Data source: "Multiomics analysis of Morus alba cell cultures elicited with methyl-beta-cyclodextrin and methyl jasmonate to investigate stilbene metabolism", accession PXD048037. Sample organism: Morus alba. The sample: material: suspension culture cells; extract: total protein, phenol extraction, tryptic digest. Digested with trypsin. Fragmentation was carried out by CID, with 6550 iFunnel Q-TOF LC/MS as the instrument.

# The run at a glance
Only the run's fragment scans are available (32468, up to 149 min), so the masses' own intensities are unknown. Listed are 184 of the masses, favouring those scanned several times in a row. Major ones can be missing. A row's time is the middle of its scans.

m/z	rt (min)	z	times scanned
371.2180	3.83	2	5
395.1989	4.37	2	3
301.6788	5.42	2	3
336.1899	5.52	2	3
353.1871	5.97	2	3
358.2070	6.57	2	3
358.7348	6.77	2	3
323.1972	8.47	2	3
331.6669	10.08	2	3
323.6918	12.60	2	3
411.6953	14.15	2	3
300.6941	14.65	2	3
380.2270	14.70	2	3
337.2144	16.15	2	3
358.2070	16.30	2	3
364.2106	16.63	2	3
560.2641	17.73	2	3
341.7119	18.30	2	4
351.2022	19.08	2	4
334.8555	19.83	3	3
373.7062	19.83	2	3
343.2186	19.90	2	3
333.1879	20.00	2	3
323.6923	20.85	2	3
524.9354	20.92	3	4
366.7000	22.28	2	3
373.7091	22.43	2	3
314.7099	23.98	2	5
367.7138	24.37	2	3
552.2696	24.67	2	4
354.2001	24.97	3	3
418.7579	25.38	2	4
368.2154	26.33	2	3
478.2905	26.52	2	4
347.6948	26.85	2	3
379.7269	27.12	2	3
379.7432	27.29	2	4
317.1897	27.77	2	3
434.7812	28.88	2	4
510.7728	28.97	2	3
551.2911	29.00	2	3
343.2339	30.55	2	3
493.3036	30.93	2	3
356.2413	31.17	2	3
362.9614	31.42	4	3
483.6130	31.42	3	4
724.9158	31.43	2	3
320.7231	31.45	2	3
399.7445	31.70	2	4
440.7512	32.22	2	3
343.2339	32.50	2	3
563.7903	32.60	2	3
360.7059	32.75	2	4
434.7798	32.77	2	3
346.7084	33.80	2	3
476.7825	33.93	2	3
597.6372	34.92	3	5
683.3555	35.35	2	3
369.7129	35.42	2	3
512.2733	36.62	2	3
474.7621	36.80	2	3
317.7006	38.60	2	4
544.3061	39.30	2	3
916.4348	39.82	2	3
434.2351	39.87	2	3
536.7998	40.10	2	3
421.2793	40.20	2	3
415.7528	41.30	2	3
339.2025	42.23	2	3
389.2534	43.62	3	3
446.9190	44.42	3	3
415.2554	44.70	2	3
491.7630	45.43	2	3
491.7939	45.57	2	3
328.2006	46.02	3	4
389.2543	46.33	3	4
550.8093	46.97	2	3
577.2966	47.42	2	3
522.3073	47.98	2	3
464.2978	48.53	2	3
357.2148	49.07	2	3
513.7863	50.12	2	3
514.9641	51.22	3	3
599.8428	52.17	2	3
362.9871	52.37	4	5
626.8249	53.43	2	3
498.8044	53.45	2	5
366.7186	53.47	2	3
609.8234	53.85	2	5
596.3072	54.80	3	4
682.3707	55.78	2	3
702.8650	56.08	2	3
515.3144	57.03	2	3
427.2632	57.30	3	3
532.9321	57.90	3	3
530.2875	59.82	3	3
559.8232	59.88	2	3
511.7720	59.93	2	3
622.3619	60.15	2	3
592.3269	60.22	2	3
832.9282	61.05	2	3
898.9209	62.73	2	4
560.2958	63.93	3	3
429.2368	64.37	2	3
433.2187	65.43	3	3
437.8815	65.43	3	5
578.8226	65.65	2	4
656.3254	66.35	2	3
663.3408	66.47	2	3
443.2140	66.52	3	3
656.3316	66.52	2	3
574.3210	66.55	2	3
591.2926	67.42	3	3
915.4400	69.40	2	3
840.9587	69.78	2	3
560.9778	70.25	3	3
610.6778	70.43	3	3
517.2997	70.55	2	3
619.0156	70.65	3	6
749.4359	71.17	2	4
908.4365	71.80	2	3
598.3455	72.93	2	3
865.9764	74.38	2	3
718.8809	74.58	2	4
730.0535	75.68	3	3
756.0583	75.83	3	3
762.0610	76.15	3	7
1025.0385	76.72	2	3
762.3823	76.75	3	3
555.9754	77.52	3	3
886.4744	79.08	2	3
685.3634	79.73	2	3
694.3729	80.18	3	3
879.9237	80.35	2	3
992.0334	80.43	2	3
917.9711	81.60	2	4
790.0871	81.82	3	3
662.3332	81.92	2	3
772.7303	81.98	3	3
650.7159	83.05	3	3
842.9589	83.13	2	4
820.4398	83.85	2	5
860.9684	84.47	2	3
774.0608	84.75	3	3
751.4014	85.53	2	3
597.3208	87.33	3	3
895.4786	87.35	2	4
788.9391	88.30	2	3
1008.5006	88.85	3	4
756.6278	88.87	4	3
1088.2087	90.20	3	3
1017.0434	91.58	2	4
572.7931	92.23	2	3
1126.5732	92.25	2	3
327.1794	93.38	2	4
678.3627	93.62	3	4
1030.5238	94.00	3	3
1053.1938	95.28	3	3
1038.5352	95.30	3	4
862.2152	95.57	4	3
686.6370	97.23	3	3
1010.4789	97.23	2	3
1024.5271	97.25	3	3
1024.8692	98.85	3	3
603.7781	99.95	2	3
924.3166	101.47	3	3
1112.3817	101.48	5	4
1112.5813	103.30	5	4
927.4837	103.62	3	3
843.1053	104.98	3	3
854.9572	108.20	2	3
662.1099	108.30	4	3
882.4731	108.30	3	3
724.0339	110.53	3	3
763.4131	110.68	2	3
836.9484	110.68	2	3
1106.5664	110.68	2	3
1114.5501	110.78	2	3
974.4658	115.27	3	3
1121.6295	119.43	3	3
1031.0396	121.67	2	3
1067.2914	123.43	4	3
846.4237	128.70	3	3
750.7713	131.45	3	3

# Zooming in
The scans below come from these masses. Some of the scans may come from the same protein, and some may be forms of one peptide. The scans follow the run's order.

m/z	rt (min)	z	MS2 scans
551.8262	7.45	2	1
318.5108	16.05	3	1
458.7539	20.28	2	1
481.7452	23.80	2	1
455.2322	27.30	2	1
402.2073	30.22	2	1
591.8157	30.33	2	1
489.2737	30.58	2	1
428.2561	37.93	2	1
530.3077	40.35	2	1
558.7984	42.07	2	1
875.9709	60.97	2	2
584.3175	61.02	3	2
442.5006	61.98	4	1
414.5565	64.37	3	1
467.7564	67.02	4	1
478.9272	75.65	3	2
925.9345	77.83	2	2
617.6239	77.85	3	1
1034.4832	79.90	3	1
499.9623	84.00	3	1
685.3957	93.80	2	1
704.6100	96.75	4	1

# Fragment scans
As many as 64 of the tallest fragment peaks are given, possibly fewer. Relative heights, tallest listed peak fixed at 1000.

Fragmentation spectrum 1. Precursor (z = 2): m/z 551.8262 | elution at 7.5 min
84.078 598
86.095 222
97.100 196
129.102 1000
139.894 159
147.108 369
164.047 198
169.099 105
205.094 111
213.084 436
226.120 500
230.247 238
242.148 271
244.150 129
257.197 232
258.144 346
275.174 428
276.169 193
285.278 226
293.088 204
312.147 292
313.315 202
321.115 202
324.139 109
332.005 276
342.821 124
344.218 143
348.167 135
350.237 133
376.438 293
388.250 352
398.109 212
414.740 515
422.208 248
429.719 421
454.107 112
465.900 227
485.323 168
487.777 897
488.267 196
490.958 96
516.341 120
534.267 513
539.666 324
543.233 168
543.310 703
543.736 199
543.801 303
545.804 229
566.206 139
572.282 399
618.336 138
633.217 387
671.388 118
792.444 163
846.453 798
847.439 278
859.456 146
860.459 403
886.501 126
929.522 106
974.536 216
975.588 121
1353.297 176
Peptide call: KKVETELGAK
Est. probability: 98%
Protein: Succinate dehydrogenase subunit 5 (L484_003374, W9QQ76, Morus notabilis)
Fragment matches: imm L/I at 86.095, y1-H2O at 129.102, int LGA at 242.148, b2 at 257.197, y3-NH3 at 258.144, y3 at 275.174, y4 at 388.250, b7 2+ at 414.740, y9 2+ at 487.777, p-NH3 2+ at 543.310, y6 at 618.336, y8 at 846.453, y9 at 974.536

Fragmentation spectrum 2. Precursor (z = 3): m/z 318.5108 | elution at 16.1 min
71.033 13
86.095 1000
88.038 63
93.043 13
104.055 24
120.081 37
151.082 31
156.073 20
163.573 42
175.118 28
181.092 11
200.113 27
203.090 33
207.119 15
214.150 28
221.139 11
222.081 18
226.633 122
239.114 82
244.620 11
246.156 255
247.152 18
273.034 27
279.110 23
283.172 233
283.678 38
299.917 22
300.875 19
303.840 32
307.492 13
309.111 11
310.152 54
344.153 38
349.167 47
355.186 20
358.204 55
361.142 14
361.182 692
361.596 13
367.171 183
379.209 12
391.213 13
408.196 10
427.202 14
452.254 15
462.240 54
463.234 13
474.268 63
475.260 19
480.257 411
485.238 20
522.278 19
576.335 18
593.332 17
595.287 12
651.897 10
Peptide call: THQLIDAR
Est. probability: 99%
Protein: Sulfurtransferase (L484_003021, W9R534, Morus notabilis)
Fragment matches: imm L/I at 86.095, imm D at 88.038, y1 at 175.118, y3 2+ at 181.092, b2 at 239.114, y2 at 246.156, y3-NH3 at 344.153, b3-H2O at 349.167, y6 2+ at 358.204, y3 at 361.182, b3 at 367.171, int HQL at 379.209, b4-H2O at 462.240, b4-NH3 at 463.234, y4 at 474.268, b4 at 480.257, b5 at 593.332

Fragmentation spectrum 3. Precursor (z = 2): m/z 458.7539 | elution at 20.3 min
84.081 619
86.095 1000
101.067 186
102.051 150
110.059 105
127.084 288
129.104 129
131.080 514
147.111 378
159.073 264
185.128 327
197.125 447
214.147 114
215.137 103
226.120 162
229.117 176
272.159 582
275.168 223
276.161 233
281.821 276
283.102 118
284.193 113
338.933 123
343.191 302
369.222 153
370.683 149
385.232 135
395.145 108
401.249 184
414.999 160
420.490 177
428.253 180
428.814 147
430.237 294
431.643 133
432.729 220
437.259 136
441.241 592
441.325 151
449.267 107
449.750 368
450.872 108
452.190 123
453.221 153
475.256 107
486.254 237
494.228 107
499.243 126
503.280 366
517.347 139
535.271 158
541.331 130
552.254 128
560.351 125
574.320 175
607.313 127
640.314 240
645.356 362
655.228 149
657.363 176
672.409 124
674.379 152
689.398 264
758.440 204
Peptide call: SALAVAEQK
Est. probability: 90%
Protein: Protein vip1 (L484_006763, W9RFG7, Morus notabilis)
Fragment matches: imm K-NH3 at 84.081, imm L/I at 86.095, y1-H2O at 129.104, a2 at 131.080, y1 at 147.111, b3 at 272.159, y2 at 275.168, b4 at 343.191, p-H2O 2+ at 449.750, y4 at 475.256, y5 at 574.320, y6 at 645.356, y7 at 758.440

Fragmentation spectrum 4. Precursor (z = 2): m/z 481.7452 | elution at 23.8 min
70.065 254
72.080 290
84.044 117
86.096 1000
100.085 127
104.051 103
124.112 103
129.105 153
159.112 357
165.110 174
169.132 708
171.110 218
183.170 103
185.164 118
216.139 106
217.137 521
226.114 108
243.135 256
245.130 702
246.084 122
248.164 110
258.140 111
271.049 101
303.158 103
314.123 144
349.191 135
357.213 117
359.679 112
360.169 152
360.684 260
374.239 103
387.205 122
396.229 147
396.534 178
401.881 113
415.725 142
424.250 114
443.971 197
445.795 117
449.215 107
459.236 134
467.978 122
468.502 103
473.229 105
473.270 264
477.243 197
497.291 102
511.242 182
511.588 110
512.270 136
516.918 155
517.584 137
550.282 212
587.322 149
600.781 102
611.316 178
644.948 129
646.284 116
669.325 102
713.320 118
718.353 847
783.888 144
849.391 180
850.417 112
Peptide call: LMMNPQTK
Est. probability: 98%
Protein: Heterogeneous nuclear ribonucleoprotein Q (L484_008031, W9QJ30, Morus notabilis)
Fragment matches: imm P at 70.065, imm Q-NH3 at 84.044, imm L/I at 86.096, imm M at 104.051, a2 at 217.137, b2 at 245.130, y2 at 248.164, y6 2+ at 359.679, p-NH3 2+ at 473.229, y4 at 473.270, y5 at 587.322, y6 at 718.353, y7 at 849.391

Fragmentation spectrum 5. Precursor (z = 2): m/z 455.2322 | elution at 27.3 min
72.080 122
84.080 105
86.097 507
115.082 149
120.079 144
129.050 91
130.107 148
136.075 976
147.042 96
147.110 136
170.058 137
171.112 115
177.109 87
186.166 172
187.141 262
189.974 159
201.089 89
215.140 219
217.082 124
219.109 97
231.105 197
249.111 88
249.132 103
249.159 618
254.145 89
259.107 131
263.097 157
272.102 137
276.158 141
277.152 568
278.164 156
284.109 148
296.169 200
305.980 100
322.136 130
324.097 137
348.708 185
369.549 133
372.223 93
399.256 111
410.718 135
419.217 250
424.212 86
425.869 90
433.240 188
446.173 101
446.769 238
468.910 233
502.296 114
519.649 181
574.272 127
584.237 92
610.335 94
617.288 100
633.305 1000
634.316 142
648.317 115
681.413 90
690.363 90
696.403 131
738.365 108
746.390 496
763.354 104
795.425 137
Peptide call: YLEEVEK
Est. probability: 70%
Protein: TPX2 C-terminal domain-containing protein (L484_017361, W9RG84, Morus notabilis), if the peptide is right
Fragment matches: imm V at 72.080, imm K-NH3 at 84.080, imm L/I at 86.097, imm Y at 136.075, y1 at 147.110, a2 at 249.159, y2 at 276.158, b2 at 277.152, y5 at 633.305, b5 at 634.316, y6 at 746.390, b6 at 763.354

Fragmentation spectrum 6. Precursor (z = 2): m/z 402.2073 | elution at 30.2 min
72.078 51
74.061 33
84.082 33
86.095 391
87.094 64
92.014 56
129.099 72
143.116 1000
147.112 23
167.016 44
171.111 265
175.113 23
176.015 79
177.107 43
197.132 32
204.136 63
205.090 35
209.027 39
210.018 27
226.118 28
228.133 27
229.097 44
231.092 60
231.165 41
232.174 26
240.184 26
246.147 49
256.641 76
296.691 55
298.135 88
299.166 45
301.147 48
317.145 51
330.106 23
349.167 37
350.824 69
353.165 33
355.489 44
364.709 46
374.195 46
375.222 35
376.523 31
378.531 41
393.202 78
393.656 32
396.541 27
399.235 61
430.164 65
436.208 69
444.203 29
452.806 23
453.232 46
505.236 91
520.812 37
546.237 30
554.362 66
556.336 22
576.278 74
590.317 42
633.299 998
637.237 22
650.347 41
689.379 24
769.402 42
Peptide call: GLGADWGK
Est. probability: 95%
Protein: Succinate dehydrogenase subunit 5 (L484_003374, W9QQ76, Morus notabilis)
Fragment matches: imm K-NH3 at 84.082, imm L/I at 86.095, a2 at 143.116, y1 at 147.112, b2 at 171.111, y2 at 204.136, b3 at 228.133, b4 at 299.166, y6 2+ at 317.145, p-H2O 2+ at 393.202, y4 at 505.236, y5 at 576.278, y6 at 633.299

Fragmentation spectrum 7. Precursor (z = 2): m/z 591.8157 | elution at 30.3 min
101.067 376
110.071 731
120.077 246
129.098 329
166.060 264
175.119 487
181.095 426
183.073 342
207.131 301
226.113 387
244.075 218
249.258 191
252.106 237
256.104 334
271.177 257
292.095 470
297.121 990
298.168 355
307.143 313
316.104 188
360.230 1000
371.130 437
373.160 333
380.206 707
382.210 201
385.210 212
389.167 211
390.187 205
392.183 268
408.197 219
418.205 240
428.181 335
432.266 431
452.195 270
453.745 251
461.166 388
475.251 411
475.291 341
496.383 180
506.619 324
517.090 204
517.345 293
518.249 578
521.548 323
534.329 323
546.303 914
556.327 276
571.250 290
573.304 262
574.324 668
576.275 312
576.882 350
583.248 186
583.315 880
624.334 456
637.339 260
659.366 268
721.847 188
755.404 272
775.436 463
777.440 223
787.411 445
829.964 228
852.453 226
Peptide call: (pyro)-QANINIADGRK
Est. probability: 85%
Protein: Band 7 domain-containing protein (L484_001583, W9QC73, Morus notabilis)
Fragment matches: b2 at 183.073, b3 at 297.121, y3 at 360.230, y5 at 546.303, b6 at 637.339, y7-H2O at 755.404

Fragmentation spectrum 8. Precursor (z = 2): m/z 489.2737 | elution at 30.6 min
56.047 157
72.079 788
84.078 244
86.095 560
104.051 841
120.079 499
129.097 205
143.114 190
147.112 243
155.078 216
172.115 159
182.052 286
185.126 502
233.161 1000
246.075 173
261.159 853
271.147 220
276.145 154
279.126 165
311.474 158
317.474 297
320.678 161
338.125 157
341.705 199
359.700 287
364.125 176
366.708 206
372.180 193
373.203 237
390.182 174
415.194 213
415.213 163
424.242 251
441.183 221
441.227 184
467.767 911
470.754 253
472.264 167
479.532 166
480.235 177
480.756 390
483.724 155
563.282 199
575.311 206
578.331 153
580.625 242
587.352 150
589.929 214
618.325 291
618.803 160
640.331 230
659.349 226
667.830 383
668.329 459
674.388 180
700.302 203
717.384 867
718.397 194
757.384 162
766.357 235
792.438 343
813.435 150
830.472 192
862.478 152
Peptide call: FLVNK(carb)EGK
Est. probability: 75%
Competing matches: FLVNKEGK(carb) (confidence 15%)
Localization is not certain.
Protein: Glutathione peroxidase (L484_024694, W9RT74, Morus notabilis)
Fragment matches (first sequence): imm V at 72.079, imm L/I at 86.095, imm F at 120.079, y1 at 147.112, a2 at 233.161, b2 at 261.159, int NK(carb)E at 415.194, p-NH3 2+ at 480.756, y5 at 618.325, y6 at 717.384, b6-NH3 at 757.384, b7-H2O at 813.435, y7 at 830.472

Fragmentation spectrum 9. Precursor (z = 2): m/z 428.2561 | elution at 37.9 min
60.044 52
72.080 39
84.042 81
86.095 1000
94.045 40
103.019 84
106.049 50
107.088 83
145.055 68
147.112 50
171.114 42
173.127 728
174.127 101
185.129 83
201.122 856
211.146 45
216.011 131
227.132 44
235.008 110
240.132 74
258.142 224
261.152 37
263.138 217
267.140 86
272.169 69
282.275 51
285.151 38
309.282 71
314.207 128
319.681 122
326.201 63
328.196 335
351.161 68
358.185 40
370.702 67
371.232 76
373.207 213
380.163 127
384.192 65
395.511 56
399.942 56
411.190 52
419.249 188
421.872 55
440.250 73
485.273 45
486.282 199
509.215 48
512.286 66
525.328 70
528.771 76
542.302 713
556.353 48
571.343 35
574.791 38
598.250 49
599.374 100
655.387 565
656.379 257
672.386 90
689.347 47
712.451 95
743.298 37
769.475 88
Peptide call: SLIGNVPR
Est. probability: 95%
Protein: Band 7 domain-containing protein (L484_001583, W9QC73, Morus notabilis)
Fragment matches: a1 at 60.044, imm V at 72.080, imm L/I at 86.095, int IG at 171.114, a2 at 173.127, b2 at 201.122, y5-NH3 2+ at 263.138, y2 at 272.169, b3 at 314.207, y6-NH3 2+ at 319.681, y6 2+ at 328.196, b4 at 371.232, p-H2O 2+ at 419.249, b5 at 485.273, y5 at 542.302, y6 at 655.387

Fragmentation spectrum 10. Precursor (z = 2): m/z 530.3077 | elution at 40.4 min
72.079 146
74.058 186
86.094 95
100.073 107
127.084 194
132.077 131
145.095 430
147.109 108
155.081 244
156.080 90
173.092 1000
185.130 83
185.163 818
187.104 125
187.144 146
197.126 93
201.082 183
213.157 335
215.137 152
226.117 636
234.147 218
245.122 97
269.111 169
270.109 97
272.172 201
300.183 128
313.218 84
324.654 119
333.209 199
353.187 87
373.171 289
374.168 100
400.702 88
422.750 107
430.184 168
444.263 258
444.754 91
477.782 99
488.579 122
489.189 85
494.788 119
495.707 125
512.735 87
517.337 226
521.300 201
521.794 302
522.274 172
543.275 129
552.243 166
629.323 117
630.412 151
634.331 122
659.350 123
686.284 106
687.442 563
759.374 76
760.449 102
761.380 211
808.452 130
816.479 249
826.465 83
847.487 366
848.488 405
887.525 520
Peptide call: ATAEGLALVSK
Est. probability: 99%
Protein: Band 7 domain-containing protein (L484_001583, W9QC73, Morus notabilis)
Fragment matches: imm V at 72.079, imm L/I at 86.094, a2 at 145.095, b2-H2O at 155.081, b2 at 173.092, int LA at 185.130, b3-H2O at 226.117, y2 at 234.147, y3 at 333.209, b4 at 373.171, y9 2+ at 444.263, y10 2+ at 494.788, y5 at 517.337, p-H2O 2+ at 521.300, p-NH3 2+ at 521.794, b6 at 543.275, y6 at 630.412, y7 at 687.442, b9-H2O at 808.452, y8 at 816.479, b9 at 826.465, y9 at 887.525

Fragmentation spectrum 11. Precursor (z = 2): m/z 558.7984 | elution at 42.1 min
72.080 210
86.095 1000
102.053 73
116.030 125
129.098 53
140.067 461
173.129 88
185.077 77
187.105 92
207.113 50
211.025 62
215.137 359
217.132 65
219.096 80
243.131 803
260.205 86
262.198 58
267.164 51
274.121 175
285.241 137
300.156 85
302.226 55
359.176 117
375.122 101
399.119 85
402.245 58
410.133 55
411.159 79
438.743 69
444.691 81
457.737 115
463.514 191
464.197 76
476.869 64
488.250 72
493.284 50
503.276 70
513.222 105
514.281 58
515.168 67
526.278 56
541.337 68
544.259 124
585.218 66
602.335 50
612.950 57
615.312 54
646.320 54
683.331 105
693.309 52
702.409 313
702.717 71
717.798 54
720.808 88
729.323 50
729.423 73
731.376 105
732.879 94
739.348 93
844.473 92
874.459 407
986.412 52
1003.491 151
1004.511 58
Peptide call: IEGDDSVLLR
Est. probability: 90%
Protein: CAP-Gly domain-containing protein (L484_000576, W9SEM1, Morus notabilis)
Fragment matches: imm V at 72.080, imm L/I at 86.095, imm E at 102.053, int SV at 187.105, a2 at 215.137, b2 at 243.131, b3 at 300.156, y6 at 702.409, y8 at 874.459, y9 at 1003.491

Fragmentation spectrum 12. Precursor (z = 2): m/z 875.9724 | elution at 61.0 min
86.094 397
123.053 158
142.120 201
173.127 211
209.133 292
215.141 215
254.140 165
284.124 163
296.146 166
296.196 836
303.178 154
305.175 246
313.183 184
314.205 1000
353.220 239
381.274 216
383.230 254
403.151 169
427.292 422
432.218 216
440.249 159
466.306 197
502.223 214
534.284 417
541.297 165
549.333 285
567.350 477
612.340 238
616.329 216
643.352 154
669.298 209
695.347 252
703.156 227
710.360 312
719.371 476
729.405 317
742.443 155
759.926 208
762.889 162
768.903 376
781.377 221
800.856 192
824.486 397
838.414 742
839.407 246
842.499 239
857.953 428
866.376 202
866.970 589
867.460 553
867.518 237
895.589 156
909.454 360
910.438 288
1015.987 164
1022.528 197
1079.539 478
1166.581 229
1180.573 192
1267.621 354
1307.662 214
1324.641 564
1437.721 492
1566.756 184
Peptide call: ITVLGTSGLAGSYVEQR
Est. probability: 99%
Protein: Succinate dehydrogenase subunit 5 (L484_003374, W9QQ76, Morus notabilis)
Fragment matches: imm L/I at 86.094, b2 at 215.141, b3-H2O at 296.196, y2 at 303.178, b3 at 314.205, b4 at 427.292, y3 at 432.218, b5-H2O at 466.306, b6-H2O at 567.350, y14-H2O 2+ at 710.360, y14 2+ at 719.371, b8 at 729.405, y15 2+ at 768.903, y6 at 781.377, b9-H2O at 824.486, y7 at 838.414, b9 at 842.499, p-H2O 2+ at 866.970, p-NH3 2+ at 867.460, y8 at 909.454, y9 at 1022.528, y10 at 1079.539, y11 at 1166.581, y12 at 1267.621, y13 at 1324.641, y14 at 1437.721

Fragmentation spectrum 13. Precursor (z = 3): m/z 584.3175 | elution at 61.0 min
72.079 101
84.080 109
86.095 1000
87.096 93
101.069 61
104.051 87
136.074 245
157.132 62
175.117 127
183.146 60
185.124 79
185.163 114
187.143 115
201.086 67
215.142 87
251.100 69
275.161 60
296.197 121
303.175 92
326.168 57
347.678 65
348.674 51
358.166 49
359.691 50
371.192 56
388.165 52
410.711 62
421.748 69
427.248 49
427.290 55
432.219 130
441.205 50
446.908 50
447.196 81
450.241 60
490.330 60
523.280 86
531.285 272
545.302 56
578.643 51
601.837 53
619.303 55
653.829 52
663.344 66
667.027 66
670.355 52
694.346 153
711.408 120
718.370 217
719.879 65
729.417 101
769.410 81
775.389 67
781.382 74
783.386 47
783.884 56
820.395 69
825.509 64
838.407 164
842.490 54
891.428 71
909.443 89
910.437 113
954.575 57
The same neutral mass as scan 12, at another charge and at about the same time. Shared peaks include that scan's b4, b8, b9, y2, y3, y6, y7 and y8.
Peptide call: ITVLGTSGLAGSYVEQR
Est. probability: 99%
Protein: Succinate dehydrogenase subunit 5 (L484_003374, W9QQ76, Morus notabilis)
Fragment matches: imm V at 72.079, imm L/I at 86.095, imm Q at 101.069, imm Y at 136.074, y1 at 175.117, a2 at 187.143, b2 at 215.142, int SY at 251.100, b3-H2O at 296.197, y2 at 303.175, y5 2+ at 347.678, b4 at 427.290, y3 at 432.219, y4 at 531.285, p-NH3 3+ at 578.643, y13-H2O 2+ at 653.829, y5 at 694.346, b8-H2O at 711.408, b8 at 729.417, y6 at 781.382, y7-H2O at 820.395, y7 at 838.407, b9 at 842.490, y8-H2O at 891.428, y8 at 909.443

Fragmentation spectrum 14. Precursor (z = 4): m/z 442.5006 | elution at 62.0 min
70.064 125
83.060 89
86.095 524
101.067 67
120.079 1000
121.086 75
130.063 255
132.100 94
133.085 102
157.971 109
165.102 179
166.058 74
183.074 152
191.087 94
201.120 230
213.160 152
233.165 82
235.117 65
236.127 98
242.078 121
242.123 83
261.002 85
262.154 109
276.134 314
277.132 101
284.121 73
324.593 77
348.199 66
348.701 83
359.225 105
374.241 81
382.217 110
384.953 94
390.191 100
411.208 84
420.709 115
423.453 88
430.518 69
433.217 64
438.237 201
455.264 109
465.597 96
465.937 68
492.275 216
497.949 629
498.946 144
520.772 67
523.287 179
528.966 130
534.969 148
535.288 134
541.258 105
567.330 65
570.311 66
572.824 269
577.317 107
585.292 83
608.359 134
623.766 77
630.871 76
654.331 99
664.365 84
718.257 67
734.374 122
Peptide call: FQPHIVWTLDQVRK
Est. probability: 70%
Protein: Sulfurtransferase (L484_003021, W9R534, Morus notabilis), if the peptide is right
Fragment matches: imm P at 70.064, imm L/I at 86.095, imm F at 120.079, b2 at 276.134, int PHI at 348.199, y9 3+ at 382.217, p-NH3 4+ at 438.237, y11 3+ at 465.597, y12 3+ at 497.949, y8 2+ at 523.287, y9 2+ at 572.824

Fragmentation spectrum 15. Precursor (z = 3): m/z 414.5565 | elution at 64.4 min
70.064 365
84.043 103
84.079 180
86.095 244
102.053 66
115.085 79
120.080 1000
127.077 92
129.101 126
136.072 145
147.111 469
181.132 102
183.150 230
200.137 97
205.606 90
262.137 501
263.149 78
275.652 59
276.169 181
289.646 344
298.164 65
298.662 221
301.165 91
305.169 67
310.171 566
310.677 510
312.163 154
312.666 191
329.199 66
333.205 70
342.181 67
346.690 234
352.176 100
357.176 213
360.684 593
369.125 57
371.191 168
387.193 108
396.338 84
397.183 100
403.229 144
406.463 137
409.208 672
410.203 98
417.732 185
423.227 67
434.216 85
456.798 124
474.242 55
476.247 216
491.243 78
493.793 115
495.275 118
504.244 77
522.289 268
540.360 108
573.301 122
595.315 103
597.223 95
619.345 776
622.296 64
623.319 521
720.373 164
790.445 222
Peptide call: FKAEFPIFDK
Est. probability: 99%
Protein: Glutathione peroxidase (L484_024694, W9RT74, Morus notabilis)
Fragment matches: imm P at 70.064, imm E-H2O at 84.043, imm L/I at 86.095, imm F at 120.080, y1-H2O at 129.101, y1 at 147.111, int KA at 200.137, y2 at 262.137, b2 at 276.169, y5-H2O 2+ at 301.165, y5 2+ at 310.171, b5 2+ at 312.163, b3-H2O at 329.199, b6-NH3 2+ at 352.176, b6 2+ at 360.684, y3 at 409.208, b4 at 476.247, y4 at 522.289, y5 at 619.345, b5 at 623.319, b6 at 720.373

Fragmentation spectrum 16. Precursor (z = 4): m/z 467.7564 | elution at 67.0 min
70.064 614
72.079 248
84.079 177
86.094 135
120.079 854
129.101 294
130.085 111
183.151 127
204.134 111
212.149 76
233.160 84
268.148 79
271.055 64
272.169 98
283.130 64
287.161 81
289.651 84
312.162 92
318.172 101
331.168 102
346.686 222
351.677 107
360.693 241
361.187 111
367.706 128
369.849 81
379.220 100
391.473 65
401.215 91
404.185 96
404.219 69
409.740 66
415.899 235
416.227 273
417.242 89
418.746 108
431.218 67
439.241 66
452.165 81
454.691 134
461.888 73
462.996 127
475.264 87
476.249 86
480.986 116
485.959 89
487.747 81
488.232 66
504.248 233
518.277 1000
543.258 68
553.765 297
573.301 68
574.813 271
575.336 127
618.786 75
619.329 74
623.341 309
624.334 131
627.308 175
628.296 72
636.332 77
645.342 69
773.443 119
Compared with scan 15, this peptide measures about 626.35 Da heavier. The peaks in common include that scan's b4, b5 2+ and b6 2+. Shifted by that mass, divided by the ion's charge: scan 15's y1 to 773.443 (y7 here), y5 2+ to 623.341 (y11 2+ here).
Peptide call: FKAEFPIFDKVEVNGK
Est. probability: 99%
Protein: Glutathione peroxidase (L484_024694, W9RT74, Morus notabilis)
Fragment matches: imm P at 70.064, imm V at 72.079, imm L/I at 86.094, imm F at 120.079, y1-H2O at 129.101, y1-NH3 at 130.085, y2 at 204.134, b5 2+ at 312.162, y3 at 318.172, b6 2+ at 360.693, y11 3+ at 415.899, y4 at 417.242, b4 at 476.249, y9 2+ at 518.277, y10 2+ at 574.813, y11 2+ at 623.341, y7 at 773.443

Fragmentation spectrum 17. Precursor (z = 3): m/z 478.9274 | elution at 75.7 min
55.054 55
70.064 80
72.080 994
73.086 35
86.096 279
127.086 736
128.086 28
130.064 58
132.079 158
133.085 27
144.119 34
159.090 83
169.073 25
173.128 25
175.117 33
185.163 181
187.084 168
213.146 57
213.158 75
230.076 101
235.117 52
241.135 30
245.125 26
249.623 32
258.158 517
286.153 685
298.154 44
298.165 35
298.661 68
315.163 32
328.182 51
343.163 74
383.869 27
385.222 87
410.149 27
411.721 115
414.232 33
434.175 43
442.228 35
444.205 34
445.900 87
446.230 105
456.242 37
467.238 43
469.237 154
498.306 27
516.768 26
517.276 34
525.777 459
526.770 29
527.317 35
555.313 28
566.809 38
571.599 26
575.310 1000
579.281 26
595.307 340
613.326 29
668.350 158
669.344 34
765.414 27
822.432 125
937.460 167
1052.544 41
Peptide call: VWVLDGGLPHWR
Est. probability: 99%
Protein: Sulfurtransferase (L484_003021, W9R534, Morus notabilis)
Fragment matches: imm P at 70.064, imm V at 72.080, imm L/I at 86.096, imm W at 159.090, y1 at 175.117, int VL-CO at 185.163, int VL at 213.158, int DGG at 230.076, int PH at 235.117, a2 at 258.158, b2 at 286.153, y4 2+ at 298.154, b3 at 385.222, y7 2+ at 411.721, y11 3+ at 445.900, y8 2+ at 469.237, b4 at 498.306, y9-H2O 2+ at 516.768, y9 2+ at 525.777, y10 2+ at 575.310, y4 at 595.307, b5 at 613.326, y11 2+ at 668.350, y6 at 765.414, y7 at 822.432, y8 at 937.460

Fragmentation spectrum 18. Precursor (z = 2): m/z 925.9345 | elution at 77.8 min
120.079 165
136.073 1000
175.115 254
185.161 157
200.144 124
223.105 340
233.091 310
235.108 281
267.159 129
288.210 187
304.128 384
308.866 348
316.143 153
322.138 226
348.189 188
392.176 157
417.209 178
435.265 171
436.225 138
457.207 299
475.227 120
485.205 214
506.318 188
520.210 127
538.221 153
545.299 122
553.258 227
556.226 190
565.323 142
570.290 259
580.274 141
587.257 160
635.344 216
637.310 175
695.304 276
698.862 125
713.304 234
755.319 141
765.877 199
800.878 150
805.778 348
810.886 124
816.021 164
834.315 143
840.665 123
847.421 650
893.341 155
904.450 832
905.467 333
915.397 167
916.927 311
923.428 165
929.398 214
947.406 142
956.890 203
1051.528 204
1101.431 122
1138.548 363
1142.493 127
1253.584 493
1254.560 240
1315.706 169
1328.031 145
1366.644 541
Peptide call: YSAYLDSFGPDEAFLR
Est. probability: 99%
Protein: Succinate dehydrogenase subunit 5 (L484_003374, W9QQ76, Morus notabilis)
Fragment matches: imm F at 120.079, imm Y at 136.073, y1 at 175.115, a2 at 223.105, b2-H2O at 233.091, int AY at 235.108, b3-H2O at 304.128, b3 at 322.138, int AYL at 348.189, int YLD at 392.176, y3 at 435.265, a4 at 457.207, b4 at 485.205, y4 at 506.318, b5-H2O at 580.274, y5 at 635.344, b6-H2O at 695.304, b6 at 713.304, y14 2+ at 800.878, y7 at 847.421, y8 at 904.450, p-H2O 2+ at 916.927, b8-H2O at 929.398, b8 at 947.406, y9 at 1051.528, y10 at 1138.548, y11 at 1253.584, y12 at 1366.644

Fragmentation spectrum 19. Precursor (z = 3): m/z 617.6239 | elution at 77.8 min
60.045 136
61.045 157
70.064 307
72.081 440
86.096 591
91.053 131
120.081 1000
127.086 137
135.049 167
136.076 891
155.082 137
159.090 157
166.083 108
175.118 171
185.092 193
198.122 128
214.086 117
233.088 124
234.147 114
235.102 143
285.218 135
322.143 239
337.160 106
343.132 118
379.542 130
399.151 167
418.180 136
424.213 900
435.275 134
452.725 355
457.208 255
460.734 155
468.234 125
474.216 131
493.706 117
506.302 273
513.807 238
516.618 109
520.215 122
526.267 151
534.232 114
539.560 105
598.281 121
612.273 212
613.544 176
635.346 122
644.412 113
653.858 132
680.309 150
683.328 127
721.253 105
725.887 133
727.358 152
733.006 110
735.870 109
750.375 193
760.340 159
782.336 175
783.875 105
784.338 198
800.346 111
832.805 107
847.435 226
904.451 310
Same neutral mass as scan 18, at another charge and at about the same time. Recurring here: that scan's b3, y1, y3, y5, y7 and y8.
Peptide call: YSAYLDSFGPDEAFLR
Est. probability: 99%
Protein: Succinate dehydrogenase subunit 5 (L484_003374, W9QQ76, Morus notabilis)
Fragment matches: imm S at 60.045, imm P at 70.064, imm L/I at 86.096, imm F at 120.081, int GP-CO at 127.086, imm Y at 136.076, int GP at 155.082, y1 at 175.118, b2-H2O at 233.088, b3 at 322.143, int GPDE at 399.151, y7 2+ at 424.213, y3 at 435.275, y8 2+ at 452.725, y4 at 506.302, y9 2+ at 526.267, b5 at 598.281, y5 at 635.346, y6 at 750.375, b7-H2O at 782.336, b7 at 800.346, y7 at 847.435, y8 at 904.451

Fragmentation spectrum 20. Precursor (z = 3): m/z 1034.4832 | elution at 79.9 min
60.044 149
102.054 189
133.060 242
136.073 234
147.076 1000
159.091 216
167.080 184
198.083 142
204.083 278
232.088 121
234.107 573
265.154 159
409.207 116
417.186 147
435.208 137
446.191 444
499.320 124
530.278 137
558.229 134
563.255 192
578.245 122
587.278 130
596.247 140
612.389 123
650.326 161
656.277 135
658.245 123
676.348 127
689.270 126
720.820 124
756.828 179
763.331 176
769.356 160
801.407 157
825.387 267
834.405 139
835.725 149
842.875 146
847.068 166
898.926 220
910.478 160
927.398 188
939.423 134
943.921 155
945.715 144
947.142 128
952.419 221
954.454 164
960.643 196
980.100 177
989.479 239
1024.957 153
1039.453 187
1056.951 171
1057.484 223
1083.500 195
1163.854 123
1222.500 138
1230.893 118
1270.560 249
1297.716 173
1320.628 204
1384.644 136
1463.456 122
Peptide call: LGQHDVPVYDGSWTEWGANPDTLVETSQ
Est. probability: 60%
Protein: Sulfurtransferase (L484_003021, W9R534, Morus notabilis), if the peptide is right
Fragment matches: imm S at 60.044, imm E at 102.054, imm Y at 136.073, y1 at 147.076, imm W at 159.091, y2 at 234.107, y4-H2O at 446.191, b6 at 650.326, y6 at 676.348, b14-H2O 2+ at 769.356, b15 2+ at 842.875, b16-NH3 2+ at 927.398, y9 at 989.479

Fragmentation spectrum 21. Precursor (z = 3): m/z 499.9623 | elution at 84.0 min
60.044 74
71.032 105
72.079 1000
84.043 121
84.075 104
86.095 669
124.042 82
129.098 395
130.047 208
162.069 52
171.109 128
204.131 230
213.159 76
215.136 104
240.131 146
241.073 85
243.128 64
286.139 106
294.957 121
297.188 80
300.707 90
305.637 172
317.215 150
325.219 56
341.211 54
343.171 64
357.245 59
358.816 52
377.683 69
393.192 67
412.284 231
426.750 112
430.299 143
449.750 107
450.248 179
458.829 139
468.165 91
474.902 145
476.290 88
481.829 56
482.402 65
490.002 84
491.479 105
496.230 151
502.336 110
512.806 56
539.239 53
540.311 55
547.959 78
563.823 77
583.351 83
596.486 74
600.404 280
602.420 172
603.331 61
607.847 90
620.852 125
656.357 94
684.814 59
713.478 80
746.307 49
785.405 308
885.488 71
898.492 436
Peptide call: KLGIDEELVALLGK
Est. probability: 90%
Protein: 1-(5-phosphoribosyl)-5-[(5-phosphoribosylamino)methylideneamino] imidazole-4-carboxamide isomerase HISN3, chloroplastic (L484_015384, W9RG35, Morus notabilis)
Fragment matches: imm V at 72.079, imm E-H2O at 84.043, imm L/I at 86.095, y2 at 204.131, int LV at 213.159, int GID at 286.139, y6 2+ at 300.707, y3 at 317.215, y7 2+ at 357.245, b4 at 412.284, y4 at 430.299, b8 2+ at 449.750, y6 at 600.404, b6 at 656.357, y7 at 713.478, b7 at 785.405, b8 at 898.492

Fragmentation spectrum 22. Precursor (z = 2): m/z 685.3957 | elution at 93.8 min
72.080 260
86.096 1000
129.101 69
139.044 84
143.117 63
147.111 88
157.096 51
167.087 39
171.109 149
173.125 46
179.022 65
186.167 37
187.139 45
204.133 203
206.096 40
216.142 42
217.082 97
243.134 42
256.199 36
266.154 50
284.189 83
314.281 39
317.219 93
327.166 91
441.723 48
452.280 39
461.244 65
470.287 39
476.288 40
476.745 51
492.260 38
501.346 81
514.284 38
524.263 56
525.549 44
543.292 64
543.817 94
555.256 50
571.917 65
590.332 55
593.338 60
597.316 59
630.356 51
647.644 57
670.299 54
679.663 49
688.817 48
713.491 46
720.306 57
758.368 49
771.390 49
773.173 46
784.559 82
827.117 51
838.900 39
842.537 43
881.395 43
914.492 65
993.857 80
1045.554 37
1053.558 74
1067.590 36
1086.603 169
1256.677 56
Compared with scan 21, this peptide measures about 128.09 Da lighter. Recurring here: scan 21's y2, y3 and y7.
Peptide call: LGIDEELVALLGK
Est. probability: 90%
Protein: 1-(5-phosphoribosyl)-5-[(5-phosphoribosylamino)methylideneamino] imidazole-4-carboxamide isomerase HISN3, chloroplastic (L484_015384, W9RG35, Morus notabilis)
Fragment matches: imm V at 72.080, imm L/I at 86.096, y1-H2O at 129.101, a2 at 143.117, y1 at 147.111, y2 at 204.133, int EL at 243.134, a3 at 256.199, y3 at 317.219, y5 at 501.346, y7 at 713.491, y8 at 842.537, y10 at 1086.603

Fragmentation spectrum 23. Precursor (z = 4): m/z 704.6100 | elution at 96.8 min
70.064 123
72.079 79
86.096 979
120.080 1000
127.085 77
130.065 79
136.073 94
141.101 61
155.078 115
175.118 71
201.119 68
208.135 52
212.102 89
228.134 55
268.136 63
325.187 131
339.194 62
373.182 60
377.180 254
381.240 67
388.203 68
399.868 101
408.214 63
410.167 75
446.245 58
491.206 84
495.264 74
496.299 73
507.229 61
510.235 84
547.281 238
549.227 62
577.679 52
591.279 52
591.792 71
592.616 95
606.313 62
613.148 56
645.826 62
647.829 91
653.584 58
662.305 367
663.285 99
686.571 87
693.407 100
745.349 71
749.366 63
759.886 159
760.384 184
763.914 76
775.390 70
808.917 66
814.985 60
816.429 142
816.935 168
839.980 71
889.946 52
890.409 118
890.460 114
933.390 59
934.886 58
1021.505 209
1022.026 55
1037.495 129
Peptide call: NPIQEYQVAHIPGALFFDIDGISDR
Est. probability: 99%
Protein: Sulfurtransferase (L484_003021, W9R534, Morus notabilis)
Fragment matches: imm P at 70.064, imm V at 72.079, imm L/I at 86.096, imm F at 120.080, imm Y at 136.073, y1 at 175.118, b2 at 212.102, int QV at 228.134, b3 at 325.187, y3 at 377.180, y7 2+ at 388.203, int FFD at 410.167, y9-H2O 2+ at 510.235, y5 at 547.281, int QEYQ at 549.227, y6 at 662.305, b6 at 745.349, b14 2+ at 759.886, b14 2+ M+1 at 760.384, y7 at 775.390, b15 2+ at 816.429, b15 2+ M+1 at 816.935, y8 at 890.409, y9 at 1037.495

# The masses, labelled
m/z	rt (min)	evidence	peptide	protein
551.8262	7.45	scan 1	KKVETELGAK	Succinate dehydrogenase subunit 5 (W9QQ76)
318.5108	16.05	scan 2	THQLIDAR	Sulfurtransferase (W9R534)
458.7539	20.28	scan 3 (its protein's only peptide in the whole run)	SALAVAEQK	Protein vip1 (W9RFG7) (rests on one peptide)
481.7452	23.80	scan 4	LMMNPQTK	Heterogeneous nuclear ribonucleoprotein Q (W9QJ30)
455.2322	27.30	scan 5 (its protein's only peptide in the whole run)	YLEEVEK (uncertain)	TPX2 C-terminal domain-containing protein (W9RG84), if the peptide is right (rests on one peptide)
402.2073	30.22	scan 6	GLGADWGK	Succinate dehydrogenase subunit 5 (W9QQ76)
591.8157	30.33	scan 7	(pyro)-QANINIADGRK	Band 7 domain-containing protein (W9QC73)
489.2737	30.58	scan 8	FLVNK(carb)EGK (site uncertain)	Glutathione peroxidase (W9RT74)
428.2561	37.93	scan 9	SLIGNVPR	Band 7 domain-containing protein (W9QC73)
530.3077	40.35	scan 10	ATAEGLALVSK	Band 7 domain-containing protein (W9QC73)
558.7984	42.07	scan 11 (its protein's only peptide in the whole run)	IEGDDSVLLR	CAP-Gly domain-containing protein (W9SEM1) (rests on one peptide)
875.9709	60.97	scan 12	ITVLGTSGLAGSYVEQR	Succinate dehydrogenase subunit 5 (W9QQ76)
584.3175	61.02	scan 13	ITVLGTSGLAGSYVEQR	Succinate dehydrogenase subunit 5 (W9QQ76)
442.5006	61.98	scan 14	FQPHIVWTLDQVRK (uncertain)	Sulfurtransferase (W9R534), if the peptide is right
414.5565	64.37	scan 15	FKAEFPIFDK	Glutathione peroxidase (W9RT74)
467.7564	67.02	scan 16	FKAEFPIFDKVEVNGK	Glutathione peroxidase (W9RT74)
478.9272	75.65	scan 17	VWVLDGGLPHWR	Sulfurtransferase (W9R534)
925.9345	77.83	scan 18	YSAYLDSFGPDEAFLR	Succinate dehydrogenase subunit 5 (W9QQ76)
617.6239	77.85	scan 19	YSAYLDSFGPDEAFLR	Succinate dehydrogenase subunit 5 (W9QQ76)
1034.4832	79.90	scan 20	LGQHDVPVYDGSWTEWGANPDTLVETSQ (uncertain)	Sulfurtransferase (W9R534), if the peptide is right
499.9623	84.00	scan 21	KLGIDEELVALLGK	1-(5-phosphoribosyl)-5-[(5-phosphoribosylamino)methylideneamino] imidazole-4-carboxamide isomerase HISN3, chloroplastic (W9RG35)
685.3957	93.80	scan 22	LGIDEELVALLGK	1-(5-phosphoribosyl)-5-[(5-phosphoribosylamino)methylideneamino] imidazole-4-carboxamide isomerase HISN3, chloroplastic (W9RG35)
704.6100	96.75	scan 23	NPIQEYQVAHIPGALFFDIDGISDR	Sulfurtransferase (W9R534)

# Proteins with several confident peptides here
- Scans 1, 6, 12, 13, 18 and 19: 4 peptides of Succinate dehydrogenase subunit 5 (L484_003374, W9QQ76, Morus notabilis). These scans cover residues 180-205 and 215-239 of its 240 residues.
- Scans 2, 17 and 23: 3 peptides of Sulfurtransferase (L484_003021, W9R534, Morus notabilis). These scans cover residues 112-136, 191-202 and 264-271 of its 378 residues. Scans 14 and 20 may belong here too.
- Scans 7, 9 and 10: 3 peptides of Band 7 domain-containing protein (L484_001583, W9QC73, Morus notabilis). These scans cover residues 277-287, 332-342 and 397-404 of its 459 residues.
- Scans 8, 15 and 16: 3 peptides of Glutathione peroxidase (L484_024694, W9RT74, Morus notabilis). These scans cover residues 94-109 and 137-144 of its 184 residues.
- Scans 21 and 22: 2 peptides of 1-(5-phosphoribosyl)-5-[(5-phosphoribosylamino)methylideneamino] imidazole-4-carboxamide isomerase HISN3, chloroplastic (L484_015384, W9RG35, Morus notabilis). These scans cover residues 241-254 of its 315 residues.